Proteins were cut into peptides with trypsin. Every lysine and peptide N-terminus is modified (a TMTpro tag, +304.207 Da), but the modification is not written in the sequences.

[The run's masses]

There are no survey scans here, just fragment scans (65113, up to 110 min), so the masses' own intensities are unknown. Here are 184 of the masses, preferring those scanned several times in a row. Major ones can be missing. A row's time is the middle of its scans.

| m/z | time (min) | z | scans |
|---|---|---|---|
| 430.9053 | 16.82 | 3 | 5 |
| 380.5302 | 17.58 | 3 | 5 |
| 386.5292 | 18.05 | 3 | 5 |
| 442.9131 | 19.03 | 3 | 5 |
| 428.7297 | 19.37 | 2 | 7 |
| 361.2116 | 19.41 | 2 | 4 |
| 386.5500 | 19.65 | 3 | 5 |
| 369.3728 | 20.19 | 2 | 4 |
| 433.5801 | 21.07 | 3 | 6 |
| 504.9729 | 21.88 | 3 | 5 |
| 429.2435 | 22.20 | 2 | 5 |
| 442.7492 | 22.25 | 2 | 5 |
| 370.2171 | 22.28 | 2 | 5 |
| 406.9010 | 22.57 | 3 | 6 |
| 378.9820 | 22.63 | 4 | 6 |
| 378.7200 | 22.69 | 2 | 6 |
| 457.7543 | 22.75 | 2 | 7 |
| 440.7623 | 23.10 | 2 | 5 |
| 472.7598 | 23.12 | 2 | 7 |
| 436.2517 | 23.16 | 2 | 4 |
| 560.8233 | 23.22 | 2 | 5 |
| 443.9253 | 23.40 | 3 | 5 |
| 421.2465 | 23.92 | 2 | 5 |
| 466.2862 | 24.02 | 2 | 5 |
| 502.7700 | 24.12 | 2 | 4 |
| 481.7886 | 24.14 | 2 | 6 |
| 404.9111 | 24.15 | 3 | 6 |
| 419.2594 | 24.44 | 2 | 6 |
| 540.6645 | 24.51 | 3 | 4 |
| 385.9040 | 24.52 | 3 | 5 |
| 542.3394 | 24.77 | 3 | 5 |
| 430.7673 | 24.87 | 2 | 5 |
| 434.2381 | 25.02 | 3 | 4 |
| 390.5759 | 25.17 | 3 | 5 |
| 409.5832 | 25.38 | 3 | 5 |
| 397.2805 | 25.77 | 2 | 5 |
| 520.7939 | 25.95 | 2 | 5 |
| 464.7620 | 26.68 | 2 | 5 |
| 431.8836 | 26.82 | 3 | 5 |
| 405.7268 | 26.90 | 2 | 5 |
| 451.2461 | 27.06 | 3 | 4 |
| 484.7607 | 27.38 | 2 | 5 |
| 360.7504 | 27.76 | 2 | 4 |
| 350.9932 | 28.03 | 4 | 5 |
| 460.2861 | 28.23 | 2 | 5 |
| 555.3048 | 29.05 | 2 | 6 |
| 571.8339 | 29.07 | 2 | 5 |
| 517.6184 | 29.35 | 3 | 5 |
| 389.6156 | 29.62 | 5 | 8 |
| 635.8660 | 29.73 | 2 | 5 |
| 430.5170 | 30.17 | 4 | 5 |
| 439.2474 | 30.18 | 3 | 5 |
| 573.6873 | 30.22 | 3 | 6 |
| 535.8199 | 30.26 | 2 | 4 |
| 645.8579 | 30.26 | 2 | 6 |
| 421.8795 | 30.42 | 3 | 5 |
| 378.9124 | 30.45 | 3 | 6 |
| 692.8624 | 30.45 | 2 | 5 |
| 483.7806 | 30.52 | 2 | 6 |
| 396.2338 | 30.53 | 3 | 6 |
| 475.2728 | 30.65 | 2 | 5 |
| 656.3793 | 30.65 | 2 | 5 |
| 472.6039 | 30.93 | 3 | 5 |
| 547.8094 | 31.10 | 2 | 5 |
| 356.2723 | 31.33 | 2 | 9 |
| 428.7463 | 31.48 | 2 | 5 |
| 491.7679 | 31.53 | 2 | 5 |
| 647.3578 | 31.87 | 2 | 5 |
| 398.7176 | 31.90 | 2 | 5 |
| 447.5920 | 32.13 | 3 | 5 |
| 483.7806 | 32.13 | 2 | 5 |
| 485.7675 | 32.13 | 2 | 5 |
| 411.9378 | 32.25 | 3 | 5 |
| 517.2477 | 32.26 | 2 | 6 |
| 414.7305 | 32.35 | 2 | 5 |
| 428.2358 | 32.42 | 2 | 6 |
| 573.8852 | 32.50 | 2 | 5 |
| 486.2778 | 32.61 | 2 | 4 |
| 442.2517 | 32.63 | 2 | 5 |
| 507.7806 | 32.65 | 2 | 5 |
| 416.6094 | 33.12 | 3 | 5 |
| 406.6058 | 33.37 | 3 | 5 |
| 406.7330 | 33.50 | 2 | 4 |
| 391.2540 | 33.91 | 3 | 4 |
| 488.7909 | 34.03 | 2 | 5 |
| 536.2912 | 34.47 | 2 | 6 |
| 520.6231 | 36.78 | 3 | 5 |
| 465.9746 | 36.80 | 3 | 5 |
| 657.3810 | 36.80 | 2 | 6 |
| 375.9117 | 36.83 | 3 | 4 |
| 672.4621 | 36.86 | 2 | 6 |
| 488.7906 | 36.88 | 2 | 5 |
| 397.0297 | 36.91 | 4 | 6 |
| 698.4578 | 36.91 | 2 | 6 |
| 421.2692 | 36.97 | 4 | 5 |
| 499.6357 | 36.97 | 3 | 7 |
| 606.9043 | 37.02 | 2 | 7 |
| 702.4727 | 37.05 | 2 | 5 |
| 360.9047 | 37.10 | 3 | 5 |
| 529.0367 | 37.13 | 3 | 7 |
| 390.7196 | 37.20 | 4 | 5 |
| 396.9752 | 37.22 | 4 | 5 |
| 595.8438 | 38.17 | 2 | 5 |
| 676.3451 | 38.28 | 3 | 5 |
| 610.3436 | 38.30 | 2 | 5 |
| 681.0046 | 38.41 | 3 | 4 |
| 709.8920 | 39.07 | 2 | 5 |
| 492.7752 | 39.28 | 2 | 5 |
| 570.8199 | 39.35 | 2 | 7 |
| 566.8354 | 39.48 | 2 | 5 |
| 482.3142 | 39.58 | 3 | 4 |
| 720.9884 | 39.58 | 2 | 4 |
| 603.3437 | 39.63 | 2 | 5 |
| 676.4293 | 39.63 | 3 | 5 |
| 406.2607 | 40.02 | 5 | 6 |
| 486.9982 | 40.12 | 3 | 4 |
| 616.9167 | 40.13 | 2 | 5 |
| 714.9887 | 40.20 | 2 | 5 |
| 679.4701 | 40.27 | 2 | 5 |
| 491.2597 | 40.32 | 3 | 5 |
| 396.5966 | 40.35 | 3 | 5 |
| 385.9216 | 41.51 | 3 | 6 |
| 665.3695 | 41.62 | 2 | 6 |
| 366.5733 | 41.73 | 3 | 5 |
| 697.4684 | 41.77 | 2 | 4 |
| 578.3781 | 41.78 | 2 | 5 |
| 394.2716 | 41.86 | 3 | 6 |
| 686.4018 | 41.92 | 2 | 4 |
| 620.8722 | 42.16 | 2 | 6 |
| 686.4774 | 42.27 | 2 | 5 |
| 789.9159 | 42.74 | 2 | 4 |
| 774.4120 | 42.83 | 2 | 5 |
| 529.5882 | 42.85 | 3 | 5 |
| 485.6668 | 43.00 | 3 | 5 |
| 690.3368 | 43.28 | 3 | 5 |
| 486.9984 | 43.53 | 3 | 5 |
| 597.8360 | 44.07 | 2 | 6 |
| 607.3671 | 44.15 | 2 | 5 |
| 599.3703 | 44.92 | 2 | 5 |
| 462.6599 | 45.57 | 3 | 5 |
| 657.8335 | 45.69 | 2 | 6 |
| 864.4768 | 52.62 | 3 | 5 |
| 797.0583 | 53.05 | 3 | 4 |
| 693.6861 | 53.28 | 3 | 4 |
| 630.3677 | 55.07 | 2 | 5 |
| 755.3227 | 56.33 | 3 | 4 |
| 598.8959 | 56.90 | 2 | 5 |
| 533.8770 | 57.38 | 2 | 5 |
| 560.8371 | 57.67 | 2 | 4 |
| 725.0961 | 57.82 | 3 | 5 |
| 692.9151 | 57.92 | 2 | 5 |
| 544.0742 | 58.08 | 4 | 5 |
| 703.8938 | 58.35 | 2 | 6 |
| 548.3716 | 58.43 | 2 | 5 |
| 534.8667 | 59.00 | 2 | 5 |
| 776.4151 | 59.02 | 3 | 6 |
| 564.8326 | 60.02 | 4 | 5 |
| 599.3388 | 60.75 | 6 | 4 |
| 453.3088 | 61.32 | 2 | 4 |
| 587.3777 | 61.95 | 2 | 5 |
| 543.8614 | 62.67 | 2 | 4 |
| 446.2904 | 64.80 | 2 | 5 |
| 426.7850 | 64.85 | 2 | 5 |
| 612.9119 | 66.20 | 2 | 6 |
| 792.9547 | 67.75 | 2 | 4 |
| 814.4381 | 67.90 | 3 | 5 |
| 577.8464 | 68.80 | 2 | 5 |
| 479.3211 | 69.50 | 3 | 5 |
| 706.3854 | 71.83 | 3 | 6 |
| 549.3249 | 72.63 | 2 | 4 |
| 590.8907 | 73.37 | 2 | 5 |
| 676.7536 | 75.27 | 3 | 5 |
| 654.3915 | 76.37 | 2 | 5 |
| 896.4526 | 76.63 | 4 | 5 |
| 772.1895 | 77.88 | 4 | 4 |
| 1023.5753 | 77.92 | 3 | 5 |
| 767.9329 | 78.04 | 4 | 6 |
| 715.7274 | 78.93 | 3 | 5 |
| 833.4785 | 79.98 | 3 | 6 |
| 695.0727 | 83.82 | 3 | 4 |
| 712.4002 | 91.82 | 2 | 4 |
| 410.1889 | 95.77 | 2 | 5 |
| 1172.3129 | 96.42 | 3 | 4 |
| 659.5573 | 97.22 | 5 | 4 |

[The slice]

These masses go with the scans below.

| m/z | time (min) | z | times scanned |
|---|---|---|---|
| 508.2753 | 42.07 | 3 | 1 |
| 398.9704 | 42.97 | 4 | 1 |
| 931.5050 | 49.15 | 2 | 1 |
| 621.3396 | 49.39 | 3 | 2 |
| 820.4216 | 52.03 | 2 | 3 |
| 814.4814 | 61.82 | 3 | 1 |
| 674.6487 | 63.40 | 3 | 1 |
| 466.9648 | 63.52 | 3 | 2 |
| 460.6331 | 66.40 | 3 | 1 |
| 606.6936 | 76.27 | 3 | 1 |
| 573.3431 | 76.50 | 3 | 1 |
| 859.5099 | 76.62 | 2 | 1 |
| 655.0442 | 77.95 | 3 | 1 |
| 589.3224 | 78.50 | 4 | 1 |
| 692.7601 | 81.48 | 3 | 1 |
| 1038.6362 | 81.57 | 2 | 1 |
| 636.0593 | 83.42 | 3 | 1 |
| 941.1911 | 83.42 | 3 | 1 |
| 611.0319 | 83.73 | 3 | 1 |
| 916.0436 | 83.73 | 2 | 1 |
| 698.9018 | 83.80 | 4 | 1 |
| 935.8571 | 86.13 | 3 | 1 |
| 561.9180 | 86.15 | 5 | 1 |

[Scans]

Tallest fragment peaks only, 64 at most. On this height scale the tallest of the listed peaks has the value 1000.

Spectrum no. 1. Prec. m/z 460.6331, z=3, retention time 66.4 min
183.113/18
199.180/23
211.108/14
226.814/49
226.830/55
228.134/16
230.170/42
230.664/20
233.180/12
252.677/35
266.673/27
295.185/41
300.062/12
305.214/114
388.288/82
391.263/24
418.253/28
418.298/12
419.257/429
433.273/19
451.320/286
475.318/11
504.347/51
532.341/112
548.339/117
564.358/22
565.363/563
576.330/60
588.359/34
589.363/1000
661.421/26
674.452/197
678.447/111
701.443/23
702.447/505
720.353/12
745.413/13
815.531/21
Top candidate: NIGLLNK (98%)
Annotation: 451.320 = y1, 565.363 = y2, 678.447 = y3, 419.257 = b1, 532.341 = b2, 589.363 = b3, 702.447 = b4, 815.531 = b5, 548.339 = y2-NH3, 661.421 = y3-NH3, 391.263 = a1, 504.347 = a2, 674.452 = a4, 228.134 = LN internal, 305.214 = cleaved tag

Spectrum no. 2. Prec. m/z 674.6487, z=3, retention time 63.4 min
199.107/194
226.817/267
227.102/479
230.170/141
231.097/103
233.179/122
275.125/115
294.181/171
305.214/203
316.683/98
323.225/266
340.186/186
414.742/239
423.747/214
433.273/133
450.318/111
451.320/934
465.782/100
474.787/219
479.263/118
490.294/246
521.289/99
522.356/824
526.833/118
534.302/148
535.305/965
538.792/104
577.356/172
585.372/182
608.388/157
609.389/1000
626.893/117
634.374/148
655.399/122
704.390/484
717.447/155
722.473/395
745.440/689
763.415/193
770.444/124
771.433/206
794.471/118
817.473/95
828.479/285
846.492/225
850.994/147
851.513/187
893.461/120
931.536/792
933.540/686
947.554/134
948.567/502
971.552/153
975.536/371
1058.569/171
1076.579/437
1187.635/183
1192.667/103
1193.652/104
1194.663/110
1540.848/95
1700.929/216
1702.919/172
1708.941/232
Top candidate: unassigned
A peptide near this m/z would explain some peaks: TEPLTETPELSAK [z=3] - 451.320 = y1, 522.356 = y2, 535.305 = b2, 609.389 = y3, 722.473 = y4, 745.440 = b4, 846.492 = b5, 851.513 = y5, 948.567 = y6, 975.536 = b6, 1076.579 = b7

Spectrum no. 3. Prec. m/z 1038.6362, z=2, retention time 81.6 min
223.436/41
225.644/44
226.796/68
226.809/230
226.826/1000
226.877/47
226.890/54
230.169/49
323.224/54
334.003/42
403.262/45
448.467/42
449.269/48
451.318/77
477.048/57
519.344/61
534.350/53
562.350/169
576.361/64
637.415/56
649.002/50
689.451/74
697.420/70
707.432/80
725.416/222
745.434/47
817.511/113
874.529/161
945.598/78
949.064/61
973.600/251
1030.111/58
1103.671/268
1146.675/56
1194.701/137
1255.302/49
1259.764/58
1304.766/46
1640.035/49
Top candidate: TLGIQGVPSLVANAK (99%)
Annotation: 451.318 = y1, 707.432 = y4, 1103.671 = y8, 1259.764 = y10, 519.344 = b2, 576.361 = b3, 689.451 = b4, 817.511 = b5, 874.529 = b6, 973.600 = b7, 945.598 = a7, 1030.111 = precursor-NH3++

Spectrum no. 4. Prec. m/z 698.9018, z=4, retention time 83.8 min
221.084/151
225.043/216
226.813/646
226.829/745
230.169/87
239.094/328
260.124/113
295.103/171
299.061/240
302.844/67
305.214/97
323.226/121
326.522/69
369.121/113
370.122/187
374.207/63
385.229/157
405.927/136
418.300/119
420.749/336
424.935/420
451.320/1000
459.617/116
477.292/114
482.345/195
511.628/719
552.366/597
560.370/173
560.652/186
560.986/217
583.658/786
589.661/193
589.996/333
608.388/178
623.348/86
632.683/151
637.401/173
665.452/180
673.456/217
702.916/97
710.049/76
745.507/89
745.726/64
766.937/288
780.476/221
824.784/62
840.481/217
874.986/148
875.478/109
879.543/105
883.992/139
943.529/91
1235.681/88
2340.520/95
Top candidate: ILKHDGMEFSFVDLTK (99%)
Annotation: 451.320 = y1, 552.366 = y2, 665.452 = y3, 780.476 = y4, 879.543 = y5, 418.300 = b1, 482.345 = b3++, 608.388 = b5++, 405.927 = b5+++, 424.935 = b6+++, 766.937 = b8++, 511.628 = b8+++, 840.481 = b9++, 560.652 = b9+++, 883.992 = b10++, 589.661 = b10+++, 710.049 = b13+++, 874.986 = b10-H2O++, 875.478 = b10-NH3++, 305.214 = cleaved tag, 560.986 = b9+++ 13C, 589.996 = b10+++ 13C

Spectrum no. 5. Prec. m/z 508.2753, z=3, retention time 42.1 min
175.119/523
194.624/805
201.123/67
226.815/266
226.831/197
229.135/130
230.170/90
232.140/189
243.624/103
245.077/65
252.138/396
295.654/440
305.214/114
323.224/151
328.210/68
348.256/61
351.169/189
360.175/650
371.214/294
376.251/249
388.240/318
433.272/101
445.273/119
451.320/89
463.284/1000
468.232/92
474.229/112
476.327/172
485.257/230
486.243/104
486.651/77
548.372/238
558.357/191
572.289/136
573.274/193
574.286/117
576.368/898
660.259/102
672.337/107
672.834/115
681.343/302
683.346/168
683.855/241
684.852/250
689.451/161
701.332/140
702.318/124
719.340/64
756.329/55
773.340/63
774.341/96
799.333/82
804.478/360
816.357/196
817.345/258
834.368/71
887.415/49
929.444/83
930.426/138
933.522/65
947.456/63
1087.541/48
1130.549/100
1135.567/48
Top candidate: ASIIDESN(deam)GRR (99%)
Annotation: 175.119 = y1, 388.240 = y3, 194.624 = y3++, 252.138 = y4++, 295.654 = y5++, 719.340 = y6, 360.175 = y6++, 834.368 = y7, 947.456 = y8, 474.229 = y8++, 574.286 = y10++, 376.251 = b1, 463.284 = b2, 576.368 = b3, 689.451 = b4, 804.478 = b5, 933.522 = b6, 371.214 = y3-NH3, 485.257 = y4-H2O, 486.243 = y4-NH3, 243.624 = y4-NH3++, 572.289 = y5-H2O, 573.274 = y5-NH3, 701.332 = y6-H2O, 702.318 = y6-NH3, 351.169 = y6-H2O++, 816.357 = y7-H2O, 817.345 = y7-NH3, 929.444 = y8-H2O, 930.426 = y8-NH3, 1130.549 = y10-NH3, 445.273 = b2-H2O, 558.357 = b3-H2O, 348.256 = a1, 548.372 = a3, 201.123 = SI internal, 245.077 = DE internal, 305.214 = cleaved tag

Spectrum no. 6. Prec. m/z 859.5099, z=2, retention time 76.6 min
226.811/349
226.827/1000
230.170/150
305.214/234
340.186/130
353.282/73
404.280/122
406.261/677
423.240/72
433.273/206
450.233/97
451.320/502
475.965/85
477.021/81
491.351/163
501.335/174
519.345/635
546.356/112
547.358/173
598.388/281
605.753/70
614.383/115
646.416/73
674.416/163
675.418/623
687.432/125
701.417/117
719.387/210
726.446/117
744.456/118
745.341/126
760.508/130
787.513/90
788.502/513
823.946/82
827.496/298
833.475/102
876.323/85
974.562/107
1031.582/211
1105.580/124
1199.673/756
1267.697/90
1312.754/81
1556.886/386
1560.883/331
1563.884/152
Top candidate: TLPAGFTQFK (99%)
Annotation: 451.320 = y1, 598.388 = y2, 726.446 = y3, 827.496 = y4, 974.562 = y5, 1031.582 = y6, 1199.673 = y8, 1312.754 = y9, 406.261 = b1, 519.345 = b2, 687.432 = b4, 744.456 = b5, 1267.697 = b9, 501.335 = b2-H2O, 491.351 = a2, 305.214 = cleaved tag

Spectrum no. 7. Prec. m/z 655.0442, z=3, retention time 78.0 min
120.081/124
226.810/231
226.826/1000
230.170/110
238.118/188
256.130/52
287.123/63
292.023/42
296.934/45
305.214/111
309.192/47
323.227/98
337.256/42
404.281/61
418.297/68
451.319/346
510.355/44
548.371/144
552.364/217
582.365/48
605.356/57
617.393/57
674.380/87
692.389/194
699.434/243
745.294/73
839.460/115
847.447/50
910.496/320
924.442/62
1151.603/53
Top candidate: VSNSFAPASVFTK (99%)
Annotation: 451.319 = y1, 552.364 = y2, 699.434 = y3, 404.281 = b1, 605.356 = b3, 692.389 = b4, 839.460 = b5, 910.496 = b6, 674.380 = b4-H2O, 238.118 = PAS-H2O internal, 256.130 = PAS internal, 120.081 = Imm-F, 305.214 = cleaved tag

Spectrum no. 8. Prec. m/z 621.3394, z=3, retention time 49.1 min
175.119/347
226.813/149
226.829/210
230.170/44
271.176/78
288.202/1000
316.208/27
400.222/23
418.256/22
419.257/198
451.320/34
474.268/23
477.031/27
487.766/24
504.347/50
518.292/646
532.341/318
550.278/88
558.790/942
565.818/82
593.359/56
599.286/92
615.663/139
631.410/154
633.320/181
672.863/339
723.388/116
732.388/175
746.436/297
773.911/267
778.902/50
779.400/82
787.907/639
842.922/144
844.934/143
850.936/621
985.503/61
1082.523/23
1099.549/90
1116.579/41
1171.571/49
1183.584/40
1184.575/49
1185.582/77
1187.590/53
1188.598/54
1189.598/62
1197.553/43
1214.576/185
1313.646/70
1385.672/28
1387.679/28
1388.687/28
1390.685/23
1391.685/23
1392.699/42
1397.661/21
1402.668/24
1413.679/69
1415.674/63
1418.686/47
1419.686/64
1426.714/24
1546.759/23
Top candidate: NLVDNNRVDTEIR (99%)
Annotation: 175.119 = y1, 288.202 = y2, 518.292 = y4, 633.320 = y5, 732.388 = y6, 1116.579 = y9, 558.790 = y9++, 419.257 = b1, 532.341 = b2, 631.410 = b3, 746.436 = b4, 565.818 = b7++, 672.863 = b9++, 723.388 = b10++, 787.907 = b11++, 271.176 = y2-NH3, 400.222 = y3-NH3, 985.503 = y8-NH3, 1099.549 = y9-NH3, 550.278 = y9-NH3++, 1214.576 = y10-NH3, 1313.646 = y11-NH3, 778.902 = b11-H2O++, 779.400 = b11-NH3++, 504.347 = a2, 615.663 = precursor-NH3+++

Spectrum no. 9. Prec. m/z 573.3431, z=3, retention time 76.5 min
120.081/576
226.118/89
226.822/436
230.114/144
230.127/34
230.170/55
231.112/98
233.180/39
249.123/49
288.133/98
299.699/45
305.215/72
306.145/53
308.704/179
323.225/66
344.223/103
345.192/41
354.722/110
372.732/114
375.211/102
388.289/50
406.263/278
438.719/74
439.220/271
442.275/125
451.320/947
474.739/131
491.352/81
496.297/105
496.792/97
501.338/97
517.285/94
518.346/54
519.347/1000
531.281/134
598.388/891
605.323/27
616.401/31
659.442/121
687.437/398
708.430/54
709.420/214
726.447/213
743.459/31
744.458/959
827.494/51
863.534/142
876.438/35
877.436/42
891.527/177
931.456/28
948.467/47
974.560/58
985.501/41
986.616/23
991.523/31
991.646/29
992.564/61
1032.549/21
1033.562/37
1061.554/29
The same neutral mass as scan 6, at another charge and at about the same time. The peaks in common include scan 6's b2, b4, b5, y1, y2, y3, y4 and y5.
Top candidate: TLPAGFTQFK (99%)
Annotation: 451.320 = y1, 598.388 = y2, 299.699 = y2++, 726.447 = y3, 827.494 = y4, 974.560 = y5, 406.263 = b1, 519.347 = b2, 616.401 = b3, 687.437 = b4, 744.458 = b5, 891.527 = b6, 709.420 = y3-NH3, 501.338 = b2-H2O, 491.352 = a2, 659.442 = a4, 863.534 = a6, 226.118 = PAG internal, 230.114 = TQ internal, 231.112 = FT-H2O internal, 249.123 = FT internal, 288.133 = GFT-H2O internal, 306.145 = GFT internal, 120.081 = Imm-F, 305.215 = cleaved tag

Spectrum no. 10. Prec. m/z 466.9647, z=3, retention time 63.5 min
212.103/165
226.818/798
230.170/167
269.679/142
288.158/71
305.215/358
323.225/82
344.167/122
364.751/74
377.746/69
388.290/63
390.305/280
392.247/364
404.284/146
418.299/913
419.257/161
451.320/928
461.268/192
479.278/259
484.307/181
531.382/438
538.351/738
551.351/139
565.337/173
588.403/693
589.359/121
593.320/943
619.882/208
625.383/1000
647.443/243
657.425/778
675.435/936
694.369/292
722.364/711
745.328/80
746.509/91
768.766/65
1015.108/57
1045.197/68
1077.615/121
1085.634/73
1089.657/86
Top candidate: ILGSVSSK (99%)
Annotation: 451.320 = y1, 538.351 = y2, 269.679 = y2++, 625.383 = y3, 418.299 = b1, 531.382 = b2, 588.403 = b3, 675.435 = b4, 657.425 = b4-H2O, 390.305 = a1, 647.443 = a4, 305.215 = cleaved tag

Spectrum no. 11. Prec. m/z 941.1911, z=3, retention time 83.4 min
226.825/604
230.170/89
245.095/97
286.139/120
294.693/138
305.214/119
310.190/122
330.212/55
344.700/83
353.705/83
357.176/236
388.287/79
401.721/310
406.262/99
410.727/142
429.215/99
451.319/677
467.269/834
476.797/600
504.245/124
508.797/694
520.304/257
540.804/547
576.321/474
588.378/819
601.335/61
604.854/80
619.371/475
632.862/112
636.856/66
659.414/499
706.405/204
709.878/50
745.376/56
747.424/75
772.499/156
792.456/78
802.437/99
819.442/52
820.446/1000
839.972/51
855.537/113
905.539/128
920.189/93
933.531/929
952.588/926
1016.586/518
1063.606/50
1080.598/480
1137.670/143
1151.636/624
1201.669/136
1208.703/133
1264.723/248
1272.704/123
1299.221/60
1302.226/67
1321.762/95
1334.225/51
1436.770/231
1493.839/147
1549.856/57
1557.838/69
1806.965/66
Top candidate: TNVSNIFAIGDIAGQPM(ox)LAHK (99%)
Annotation: 451.319 = y1, 588.378 = y2, 294.693 = y2++, 659.414 = y3, 330.212 = y3++, 772.499 = y4, 1016.586 = y6, 508.797 = y6++, 1201.669 = y8, 601.335 = y8++, 1272.704 = y9, 636.856 = y9++, 1557.838 = y12, 406.262 = b1, 520.304 = b2, 619.371 = b3, 706.405 = b4, 820.446 = b5, 933.531 = b6, 1080.598 = b7, 1151.636 = b8, 1264.723 = b9, 1436.770 = b11, 1549.856 = b12, 855.537 = y5-CH4SO, 952.588 = y6-CH4SO, 476.797 = y6-CH4SO++, 1137.670 = y8-CH4SO, 1208.703 = y9-CH4SO, 604.854 = y9-CH4SO++, 1493.839 = y12-CH4SO, 802.437 = b5-H2O, 792.456 = a5, 905.539 = a6, 245.095 = PM(ox) internal, 286.139 = IGD internal, 357.176 = AIGD internal, 429.215 = PM(ox)LA internal, 305.214 = cleaved tag

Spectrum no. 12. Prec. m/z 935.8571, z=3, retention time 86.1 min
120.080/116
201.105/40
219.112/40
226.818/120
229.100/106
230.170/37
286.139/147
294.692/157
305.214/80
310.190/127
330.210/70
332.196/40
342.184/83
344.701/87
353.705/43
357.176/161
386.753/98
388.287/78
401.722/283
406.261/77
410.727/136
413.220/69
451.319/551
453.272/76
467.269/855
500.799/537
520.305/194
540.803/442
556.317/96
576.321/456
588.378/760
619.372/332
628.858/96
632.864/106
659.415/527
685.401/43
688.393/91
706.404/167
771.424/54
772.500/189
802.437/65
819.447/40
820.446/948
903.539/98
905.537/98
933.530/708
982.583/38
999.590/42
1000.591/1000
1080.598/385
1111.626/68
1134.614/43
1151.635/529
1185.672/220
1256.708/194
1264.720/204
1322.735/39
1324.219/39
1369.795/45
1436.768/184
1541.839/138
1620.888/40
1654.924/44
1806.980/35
Against scan 11, this peptide measures about 16.00 Da lighter. The peaks in common include that scan's b9, b11, y1, y2, y2++, y3, y3++ and y4. Shifted by that mass, divided by the ion's charge: scan 11's y6 to 1000.591, y6++ to 500.799, y8 to 1185.672, y9 to 1256.708, y9++ to 628.858.
Top candidate: TNVSNIFAIGDIAGQPMLAHK (99%)
Annotation: 451.319 = y1, 588.378 = y2, 294.692 = y2++, 659.415 = y3, 330.210 = y3++, 772.500 = y4, 386.753 = y4++, 903.539 = y5, 1000.591 = y6, 500.799 = y6++, 1185.672 = y8, 1256.708 = y9, 628.858 = y9++, 1369.795 = y10, 685.401 = y10++, 1541.839 = y12, 771.424 = y12++, 1654.924 = y13, 406.261 = b1, 520.305 = b2, 619.372 = b3, 706.404 = b4, 820.446 = b5, 933.530 = b6, 1080.598 = b7, 1151.635 = b8, 1264.720 = b9, 1436.768 = b11, 1620.888 = b13, 1111.626 = y7-NH3, 556.317 = y7-NH3++, 819.447 = y13-NH3++, 688.393 = b4-H2O, 802.437 = b5-H2O, 1134.614 = b8-NH3, 905.537 = a6, 201.105 = PM-CO internal, 219.112 = FA internal, 229.100 = PM internal, 286.139 = IGD internal, 332.196 = IFA internal, 342.184 = PML internal, 357.176 = AIGD internal, 413.220 = PMLA internal, 120.080 = Imm-F, 305.214 = cleaved tag

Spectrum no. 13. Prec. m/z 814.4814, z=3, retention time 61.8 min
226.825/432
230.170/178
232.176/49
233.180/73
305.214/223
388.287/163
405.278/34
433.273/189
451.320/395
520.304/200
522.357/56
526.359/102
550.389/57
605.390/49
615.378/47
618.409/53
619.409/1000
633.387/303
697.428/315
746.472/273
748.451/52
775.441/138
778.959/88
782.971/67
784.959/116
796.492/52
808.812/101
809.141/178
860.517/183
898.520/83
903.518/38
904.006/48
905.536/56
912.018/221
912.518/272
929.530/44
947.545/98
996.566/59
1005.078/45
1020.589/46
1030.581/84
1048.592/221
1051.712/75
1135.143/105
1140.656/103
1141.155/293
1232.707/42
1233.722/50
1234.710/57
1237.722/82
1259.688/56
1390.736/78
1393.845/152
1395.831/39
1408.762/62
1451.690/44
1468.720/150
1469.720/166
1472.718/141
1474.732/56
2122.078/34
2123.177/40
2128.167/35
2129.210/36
Top candidate: QSLLNSTPNMKPAK (99%)
Annotation: 451.320 = y1, 522.357 = y2, 619.409 = y3, 1051.712 = y4, 526.359 = y4++, 1393.845 = y7, 697.428 = y7++, 1005.078 = y13++, 433.273 = b1, 520.304 = b2, 633.387 = b3, 746.472 = b4, 860.517 = b5, 947.545 = b6, 1048.592 = b7, 1259.688 = b9, 1390.736 = b10, 912.018 = b11++, 996.566 = y13-NH3++, 615.378 = b3-H2O, 929.530 = b6-H2O, 1030.581 = b7-H2O, 405.278 = a1, 605.390 = a3, 808.812 = precursor-NH3+++, 775.441 = PNMK internal, 305.214 = cleaved tag, 809.141 = precursor-NH3+++ 13C, 912.518 = b11++ 13C

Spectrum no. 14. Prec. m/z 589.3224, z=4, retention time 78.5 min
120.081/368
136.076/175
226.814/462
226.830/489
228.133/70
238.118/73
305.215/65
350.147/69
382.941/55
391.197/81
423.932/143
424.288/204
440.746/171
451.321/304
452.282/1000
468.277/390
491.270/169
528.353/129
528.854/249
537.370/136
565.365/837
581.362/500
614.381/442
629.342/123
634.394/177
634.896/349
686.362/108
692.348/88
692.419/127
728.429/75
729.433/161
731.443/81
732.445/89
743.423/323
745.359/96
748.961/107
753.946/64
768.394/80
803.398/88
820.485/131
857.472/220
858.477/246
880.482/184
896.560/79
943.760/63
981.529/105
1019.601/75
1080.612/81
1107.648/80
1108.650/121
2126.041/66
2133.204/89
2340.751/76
Top candidate: FIPSAYNLYTHEYK (99%)
Annotation: 451.321 = y1, 614.381 = y2, 743.423 = y3, 880.482 = y4, 440.746 = y4++, 981.529 = y5, 491.270 = y5++, 629.342 = y7++, 686.362 = y8++, 452.282 = b1, 565.365 = b2, 820.485 = b5, 731.443 = b4-H2O, 424.288 = a1, 537.370 = a2, 228.133 = NL internal, 391.197 = YNL internal, 120.081 = Imm-F, 136.076 = Imm-Y, 305.215 = cleaved tag

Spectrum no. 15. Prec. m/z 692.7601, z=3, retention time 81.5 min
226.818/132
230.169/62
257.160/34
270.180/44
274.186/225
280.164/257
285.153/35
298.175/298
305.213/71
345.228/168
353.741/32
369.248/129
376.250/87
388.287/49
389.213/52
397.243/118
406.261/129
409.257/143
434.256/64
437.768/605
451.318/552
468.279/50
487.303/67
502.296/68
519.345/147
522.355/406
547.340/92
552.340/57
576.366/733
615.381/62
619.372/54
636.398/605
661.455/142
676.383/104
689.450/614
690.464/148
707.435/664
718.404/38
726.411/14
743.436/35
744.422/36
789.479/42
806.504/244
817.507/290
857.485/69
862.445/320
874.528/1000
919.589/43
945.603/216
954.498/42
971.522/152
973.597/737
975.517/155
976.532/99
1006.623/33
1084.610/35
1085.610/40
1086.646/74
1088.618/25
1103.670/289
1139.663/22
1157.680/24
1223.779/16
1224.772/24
Same neutral mass as scan 3, in a different charge state and at about the same time. Shared peaks include that scan's b3, b4, b5, b6, b7, y1, y4 and y8.
Top candidate: TLGIQGVPSLVANAK (99%)
Annotation: 451.318 = y1, 522.355 = y2, 636.398 = y3, 707.435 = y4, 806.504 = y5, 919.589 = y6, 1006.623 = y7, 1103.670 = y8, 552.340 = y8++, 406.261 = b1, 519.345 = b2, 576.366 = b3, 689.450 = b4, 817.507 = b5, 874.528 = b6, 973.597 = b7, 1157.680 = b9, 619.372 = y3-NH3, 789.479 = y5-NH3, 1086.646 = y8-NH3, 1139.663 = b9-H2O, 661.455 = a4, 945.603 = a7, 280.164 = PSL-H2O internal, 285.153 = QGV internal, 298.175 = PSL internal, 397.243 = VPSL internal, 468.279 = PSLVA internal, 305.213 = cleaved tag

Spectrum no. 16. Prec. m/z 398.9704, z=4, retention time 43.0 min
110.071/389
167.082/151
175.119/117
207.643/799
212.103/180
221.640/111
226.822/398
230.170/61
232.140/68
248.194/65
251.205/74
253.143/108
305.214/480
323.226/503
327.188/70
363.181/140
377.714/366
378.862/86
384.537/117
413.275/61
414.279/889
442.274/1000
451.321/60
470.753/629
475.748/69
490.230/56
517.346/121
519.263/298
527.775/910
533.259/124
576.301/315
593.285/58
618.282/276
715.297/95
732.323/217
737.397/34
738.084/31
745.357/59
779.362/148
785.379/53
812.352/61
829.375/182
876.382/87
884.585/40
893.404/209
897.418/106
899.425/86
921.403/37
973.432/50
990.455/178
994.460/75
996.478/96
Top candidate: none found

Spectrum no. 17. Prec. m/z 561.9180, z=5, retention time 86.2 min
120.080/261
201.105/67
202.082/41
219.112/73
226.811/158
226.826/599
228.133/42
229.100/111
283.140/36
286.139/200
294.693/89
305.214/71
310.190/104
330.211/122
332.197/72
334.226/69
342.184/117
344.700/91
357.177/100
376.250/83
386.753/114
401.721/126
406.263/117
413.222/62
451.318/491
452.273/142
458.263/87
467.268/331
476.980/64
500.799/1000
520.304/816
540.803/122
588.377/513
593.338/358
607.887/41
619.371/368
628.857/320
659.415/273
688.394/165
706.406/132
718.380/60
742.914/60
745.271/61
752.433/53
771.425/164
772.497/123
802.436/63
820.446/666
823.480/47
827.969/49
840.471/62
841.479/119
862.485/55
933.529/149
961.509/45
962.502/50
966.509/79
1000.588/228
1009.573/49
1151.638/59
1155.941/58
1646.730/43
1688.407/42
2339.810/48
Same neutral mass as scan 12, in a different charge state and at about the same time. The peaks in common include scan 12's y3, y3++, y4, y4++, y6, y6++, y9++ and y12++.
Top candidate: TNVSNIFAIGDIAGQPMLAHK (99%)
Annotation: 451.318 = y1, 588.377 = y2, 294.693 = y2++, 659.415 = y3, 330.211 = y3++, 772.497 = y4, 386.753 = y4++, 452.273 = y5++, 1000.588 = y6, 500.799 = y6++, 593.338 = y8++, 628.857 = y9++, 742.914 = y11++, 771.425 = y12++, 827.969 = y13++, 406.263 = b1, 520.304 = b2, 619.371 = b3, 706.406 = b4, 820.446 = b5, 933.529 = b6, 1151.638 = b8, 688.394 = b4-H2O, 802.436 = b5-H2O, 201.105 = PM-CO internal, 202.082 = SN internal, 219.112 = FA internal, 228.133 = NI internal, 229.100 = PM internal, 283.140 = GQP internal, 286.139 = IGD internal, 332.197 = IFA internal, 342.184 = PML internal, 357.177 = AIGD internal, 413.222 = PMLA internal, 120.080 = Imm-F, 305.214 = cleaved tag

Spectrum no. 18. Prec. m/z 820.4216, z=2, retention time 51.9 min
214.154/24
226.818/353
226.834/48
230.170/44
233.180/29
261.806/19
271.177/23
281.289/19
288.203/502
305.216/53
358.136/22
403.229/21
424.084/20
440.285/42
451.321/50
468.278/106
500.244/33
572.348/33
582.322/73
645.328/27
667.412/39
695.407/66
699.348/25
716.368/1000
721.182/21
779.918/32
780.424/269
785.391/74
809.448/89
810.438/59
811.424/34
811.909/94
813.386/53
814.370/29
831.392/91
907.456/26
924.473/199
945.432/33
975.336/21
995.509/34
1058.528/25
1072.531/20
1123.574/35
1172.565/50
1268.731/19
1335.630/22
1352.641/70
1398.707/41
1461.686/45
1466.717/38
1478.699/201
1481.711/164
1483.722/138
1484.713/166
Top candidate: YNLNN(deam)AQNDLR (99%)
Annotation: 288.203 = y2, 403.229 = y3, 645.328 = y5, 716.368 = y6, 831.392 = y7, 945.432 = y8, 1058.528 = y9, 1172.565 = y10, 468.278 = b1, 582.322 = b2, 695.407 = b3, 809.448 = b4, 924.473 = b5, 995.509 = b6, 1123.574 = b7, 1352.641 = b9, 271.177 = y2-NH3, 500.244 = y4-NH3, 699.348 = y6-NH3, 813.386 = y7-H2O, 814.370 = y7-NH3, 907.456 = b5-NH3, 440.285 = a1, 667.412 = a3, 811.424 = precursor-H2O++, 811.909 = precursor-NH3++, 358.136 = QND internal, 305.216 = cleaved tag

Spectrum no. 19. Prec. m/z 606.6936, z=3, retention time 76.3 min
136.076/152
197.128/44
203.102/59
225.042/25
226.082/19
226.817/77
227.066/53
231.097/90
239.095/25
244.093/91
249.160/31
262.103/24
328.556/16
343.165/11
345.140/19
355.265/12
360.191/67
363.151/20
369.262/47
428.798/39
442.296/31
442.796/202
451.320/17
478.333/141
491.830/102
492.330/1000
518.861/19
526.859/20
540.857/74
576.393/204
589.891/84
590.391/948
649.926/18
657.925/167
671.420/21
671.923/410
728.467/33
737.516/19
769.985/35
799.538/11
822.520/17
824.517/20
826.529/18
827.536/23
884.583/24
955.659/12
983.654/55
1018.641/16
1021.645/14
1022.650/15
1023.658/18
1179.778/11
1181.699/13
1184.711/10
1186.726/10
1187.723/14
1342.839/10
Top candidate: KFVPVYITEN (99%)
Annotation: 262.103 = y2, 363.151 = y3, 737.516 = b1, 369.262 = b1++, 884.583 = b2, 442.796 = b2++, 983.654 = b3, 492.330 = b3++, 540.857 = b4++, 1179.778 = b5, 590.391 = b5++, 1342.839 = b6, 671.923 = b6++, 728.467 = b7++, 244.093 = y2-H2O, 345.140 = y3-H2O, 769.985 = b8-H2O++, 955.659 = a3, 197.128 = VP internal, 203.102 = TE-CO internal, 231.097 = TE internal, 360.191 = PVY internal, 136.076 = Imm-Y

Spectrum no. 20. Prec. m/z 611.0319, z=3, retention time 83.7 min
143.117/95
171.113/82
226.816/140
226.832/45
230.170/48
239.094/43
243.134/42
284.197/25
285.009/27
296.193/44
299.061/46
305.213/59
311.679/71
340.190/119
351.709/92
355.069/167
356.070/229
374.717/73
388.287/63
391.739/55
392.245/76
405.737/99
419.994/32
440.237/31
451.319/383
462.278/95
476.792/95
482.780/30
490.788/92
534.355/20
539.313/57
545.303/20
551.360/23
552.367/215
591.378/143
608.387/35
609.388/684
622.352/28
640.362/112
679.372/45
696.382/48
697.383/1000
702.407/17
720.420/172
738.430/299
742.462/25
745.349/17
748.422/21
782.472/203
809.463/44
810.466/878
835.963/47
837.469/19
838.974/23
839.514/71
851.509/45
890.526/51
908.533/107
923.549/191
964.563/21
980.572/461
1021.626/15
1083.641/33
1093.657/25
Top candidate: SFTGILGLEGTK (99%)
Annotation: 451.319 = y1, 552.367 = y2, 609.388 = y3, 738.430 = y4, 851.509 = y5, 908.533 = y6, 1021.626 = y7, 720.420 = y11++, 392.245 = b1, 539.313 = b2, 640.362 = b3, 697.383 = b4, 810.466 = b5, 923.549 = b6, 980.572 = b7, 1093.657 = b8, 534.355 = y2-H2O, 591.378 = y3-H2O, 296.193 = y3-H2O++, 890.526 = y6-H2O, 622.352 = b3-H2O, 679.372 = b4-H2O, 782.472 = a5, 143.117 = GI-CO internal, 171.113 = GI internal, 243.134 = LE internal, 284.197 = GIL internal, 305.213 = cleaved tag

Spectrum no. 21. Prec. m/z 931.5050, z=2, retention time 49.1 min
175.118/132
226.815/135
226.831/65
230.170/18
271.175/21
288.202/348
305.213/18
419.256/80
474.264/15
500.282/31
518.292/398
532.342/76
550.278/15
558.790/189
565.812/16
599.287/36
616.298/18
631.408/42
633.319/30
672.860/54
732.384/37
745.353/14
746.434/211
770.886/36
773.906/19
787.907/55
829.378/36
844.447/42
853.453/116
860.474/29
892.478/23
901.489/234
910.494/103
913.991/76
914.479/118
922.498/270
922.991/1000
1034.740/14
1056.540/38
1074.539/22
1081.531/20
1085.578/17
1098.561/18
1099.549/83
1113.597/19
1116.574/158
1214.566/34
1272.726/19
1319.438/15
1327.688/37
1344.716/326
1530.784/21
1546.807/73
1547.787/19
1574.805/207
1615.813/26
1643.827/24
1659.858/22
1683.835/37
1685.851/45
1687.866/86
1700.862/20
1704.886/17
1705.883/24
Same neutral mass as scan 8, in a different charge state and at about the same time. The peaks in common include that scan's b11++, y1, y2, y4, y5, y6, y9 and y9++.
Top candidate: NLVDNNRVDTEIR (99%)
Annotation: 175.118 = y1, 288.202 = y2, 518.292 = y4, 633.319 = y5, 732.384 = y6, 1116.574 = y9, 558.790 = y9++, 616.298 = y10++, 419.256 = b1, 532.342 = b2, 631.408 = b3, 746.434 = b4, 860.474 = b5, 565.812 = b7++, 1344.716 = b9, 672.860 = b9++, 1574.805 = b11, 787.907 = b11++, 844.447 = b12++, 271.175 = y2-NH3, 500.282 = y4-H2O, 1098.561 = y9-H2O, 1099.549 = y9-NH3, 550.278 = y9-NH3++, 1214.566 = y10-NH3, 1113.597 = b7-NH3, 1327.688 = b9-NH3, 1546.807 = a11, 922.498 = precursor-H2O++, 922.991 = precursor-NH3++, 305.213 = cleaved tag

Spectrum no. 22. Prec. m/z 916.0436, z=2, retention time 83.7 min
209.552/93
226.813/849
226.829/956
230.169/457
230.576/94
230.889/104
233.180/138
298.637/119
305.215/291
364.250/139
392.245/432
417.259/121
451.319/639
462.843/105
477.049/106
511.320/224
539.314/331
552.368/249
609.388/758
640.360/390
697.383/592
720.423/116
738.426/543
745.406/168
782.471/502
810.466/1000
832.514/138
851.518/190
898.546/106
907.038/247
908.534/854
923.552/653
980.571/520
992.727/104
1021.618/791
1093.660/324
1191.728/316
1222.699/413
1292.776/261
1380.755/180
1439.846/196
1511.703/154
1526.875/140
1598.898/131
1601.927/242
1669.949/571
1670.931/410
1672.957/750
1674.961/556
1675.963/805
The same neutral mass as scan 20, at another charge and at about the same time. Recurring here: that scan's y1, y2, y3, y4, y5, y6, y7 and y11++.
Top candidate: SFTGILGLEGTK (99%)
Annotation: 451.319 = y1, 552.368 = y2, 609.388 = y3, 738.426 = y4, 851.518 = y5, 908.534 = y6, 1021.618 = y7, 511.320 = y7++, 1191.728 = y9, 1292.776 = y10, 1439.846 = y11, 720.423 = y11++, 392.245 = b1, 539.314 = b2, 640.360 = b3, 697.383 = b4, 810.466 = b5, 923.552 = b6, 980.571 = b7, 1093.660 = b8, 1222.699 = b9, 1380.755 = b11, 364.250 = a1, 782.471 = a5, 907.038 = precursor-H2O++, 305.215 = cleaved tag

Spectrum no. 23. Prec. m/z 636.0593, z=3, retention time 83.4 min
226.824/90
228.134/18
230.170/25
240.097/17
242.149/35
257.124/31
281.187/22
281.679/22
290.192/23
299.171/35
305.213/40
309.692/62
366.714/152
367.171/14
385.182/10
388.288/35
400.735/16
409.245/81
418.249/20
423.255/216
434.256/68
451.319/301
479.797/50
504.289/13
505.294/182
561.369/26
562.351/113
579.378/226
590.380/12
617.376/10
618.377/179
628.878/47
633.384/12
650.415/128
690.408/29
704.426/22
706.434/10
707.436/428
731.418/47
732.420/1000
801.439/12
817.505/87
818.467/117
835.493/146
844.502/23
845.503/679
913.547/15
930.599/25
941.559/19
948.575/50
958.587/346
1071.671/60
Top candidate: EALNLLIQGAQK (99%)
Annotation: 451.319 = y1, 579.378 = y2, 290.192 = y2++, 650.415 = y3, 707.436 = y4, 835.493 = y5, 418.249 = y5++, 948.575 = y6, 434.256 = b1, 505.294 = b2, 618.377 = b3, 732.420 = b4, 845.503 = b5, 958.587 = b6, 1071.671 = b7, 561.369 = y2-H2O, 562.351 = y2-NH3, 281.679 = y2-NH3++, 633.384 = y3-NH3, 690.408 = y4-NH3, 818.467 = y5-NH3, 941.559 = b6-NH3, 590.380 = a3, 704.426 = a4, 817.505 = a5, 228.134 = LN internal, 242.149 = IQ internal, 257.124 = QGA internal, 299.171 = ALN internal, 385.182 = QGAQ internal, 305.213 = cleaved tag

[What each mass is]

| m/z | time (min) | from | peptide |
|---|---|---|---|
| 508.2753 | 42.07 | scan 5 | ASIIDESN(deam)GRR |
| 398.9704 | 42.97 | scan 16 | unlabelled |
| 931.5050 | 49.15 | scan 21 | NLVDNNRVDTEIR |
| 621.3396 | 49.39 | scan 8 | NLVDNNRVDTEIR |
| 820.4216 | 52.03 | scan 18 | YNLNN(deam)AQNDLR |
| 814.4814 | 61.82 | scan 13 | QSLLNSTPNMKPAK |
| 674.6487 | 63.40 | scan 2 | unlabelled |
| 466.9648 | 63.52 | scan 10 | ILGSVSSK |
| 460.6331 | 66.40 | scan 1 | NIGLLNK |
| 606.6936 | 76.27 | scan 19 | KFVPVYITEN |
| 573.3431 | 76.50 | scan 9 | TLPAGFTQFK |
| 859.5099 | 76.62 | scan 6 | TLPAGFTQFK |
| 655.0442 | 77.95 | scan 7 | VSNSFAPASVFTK |
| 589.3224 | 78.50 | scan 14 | FIPSAYNLYTHEYK |
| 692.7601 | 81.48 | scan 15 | TLGIQGVPSLVANAK |
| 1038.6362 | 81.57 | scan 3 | TLGIQGVPSLVANAK |
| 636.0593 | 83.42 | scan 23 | EALNLLIQGAQK |
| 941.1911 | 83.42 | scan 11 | TNVSNIFAIGDIAGQPM(ox)LAHK |
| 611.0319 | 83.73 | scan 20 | SFTGILGLEGTK |
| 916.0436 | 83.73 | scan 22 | SFTGILGLEGTK |
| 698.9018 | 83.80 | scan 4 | ILKHDGMEFSFVDLTK |
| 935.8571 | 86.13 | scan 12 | TNVSNIFAIGDIAGQPMLAHK |
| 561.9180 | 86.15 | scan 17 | TNVSNIFAIGDIAGQPMLAHK |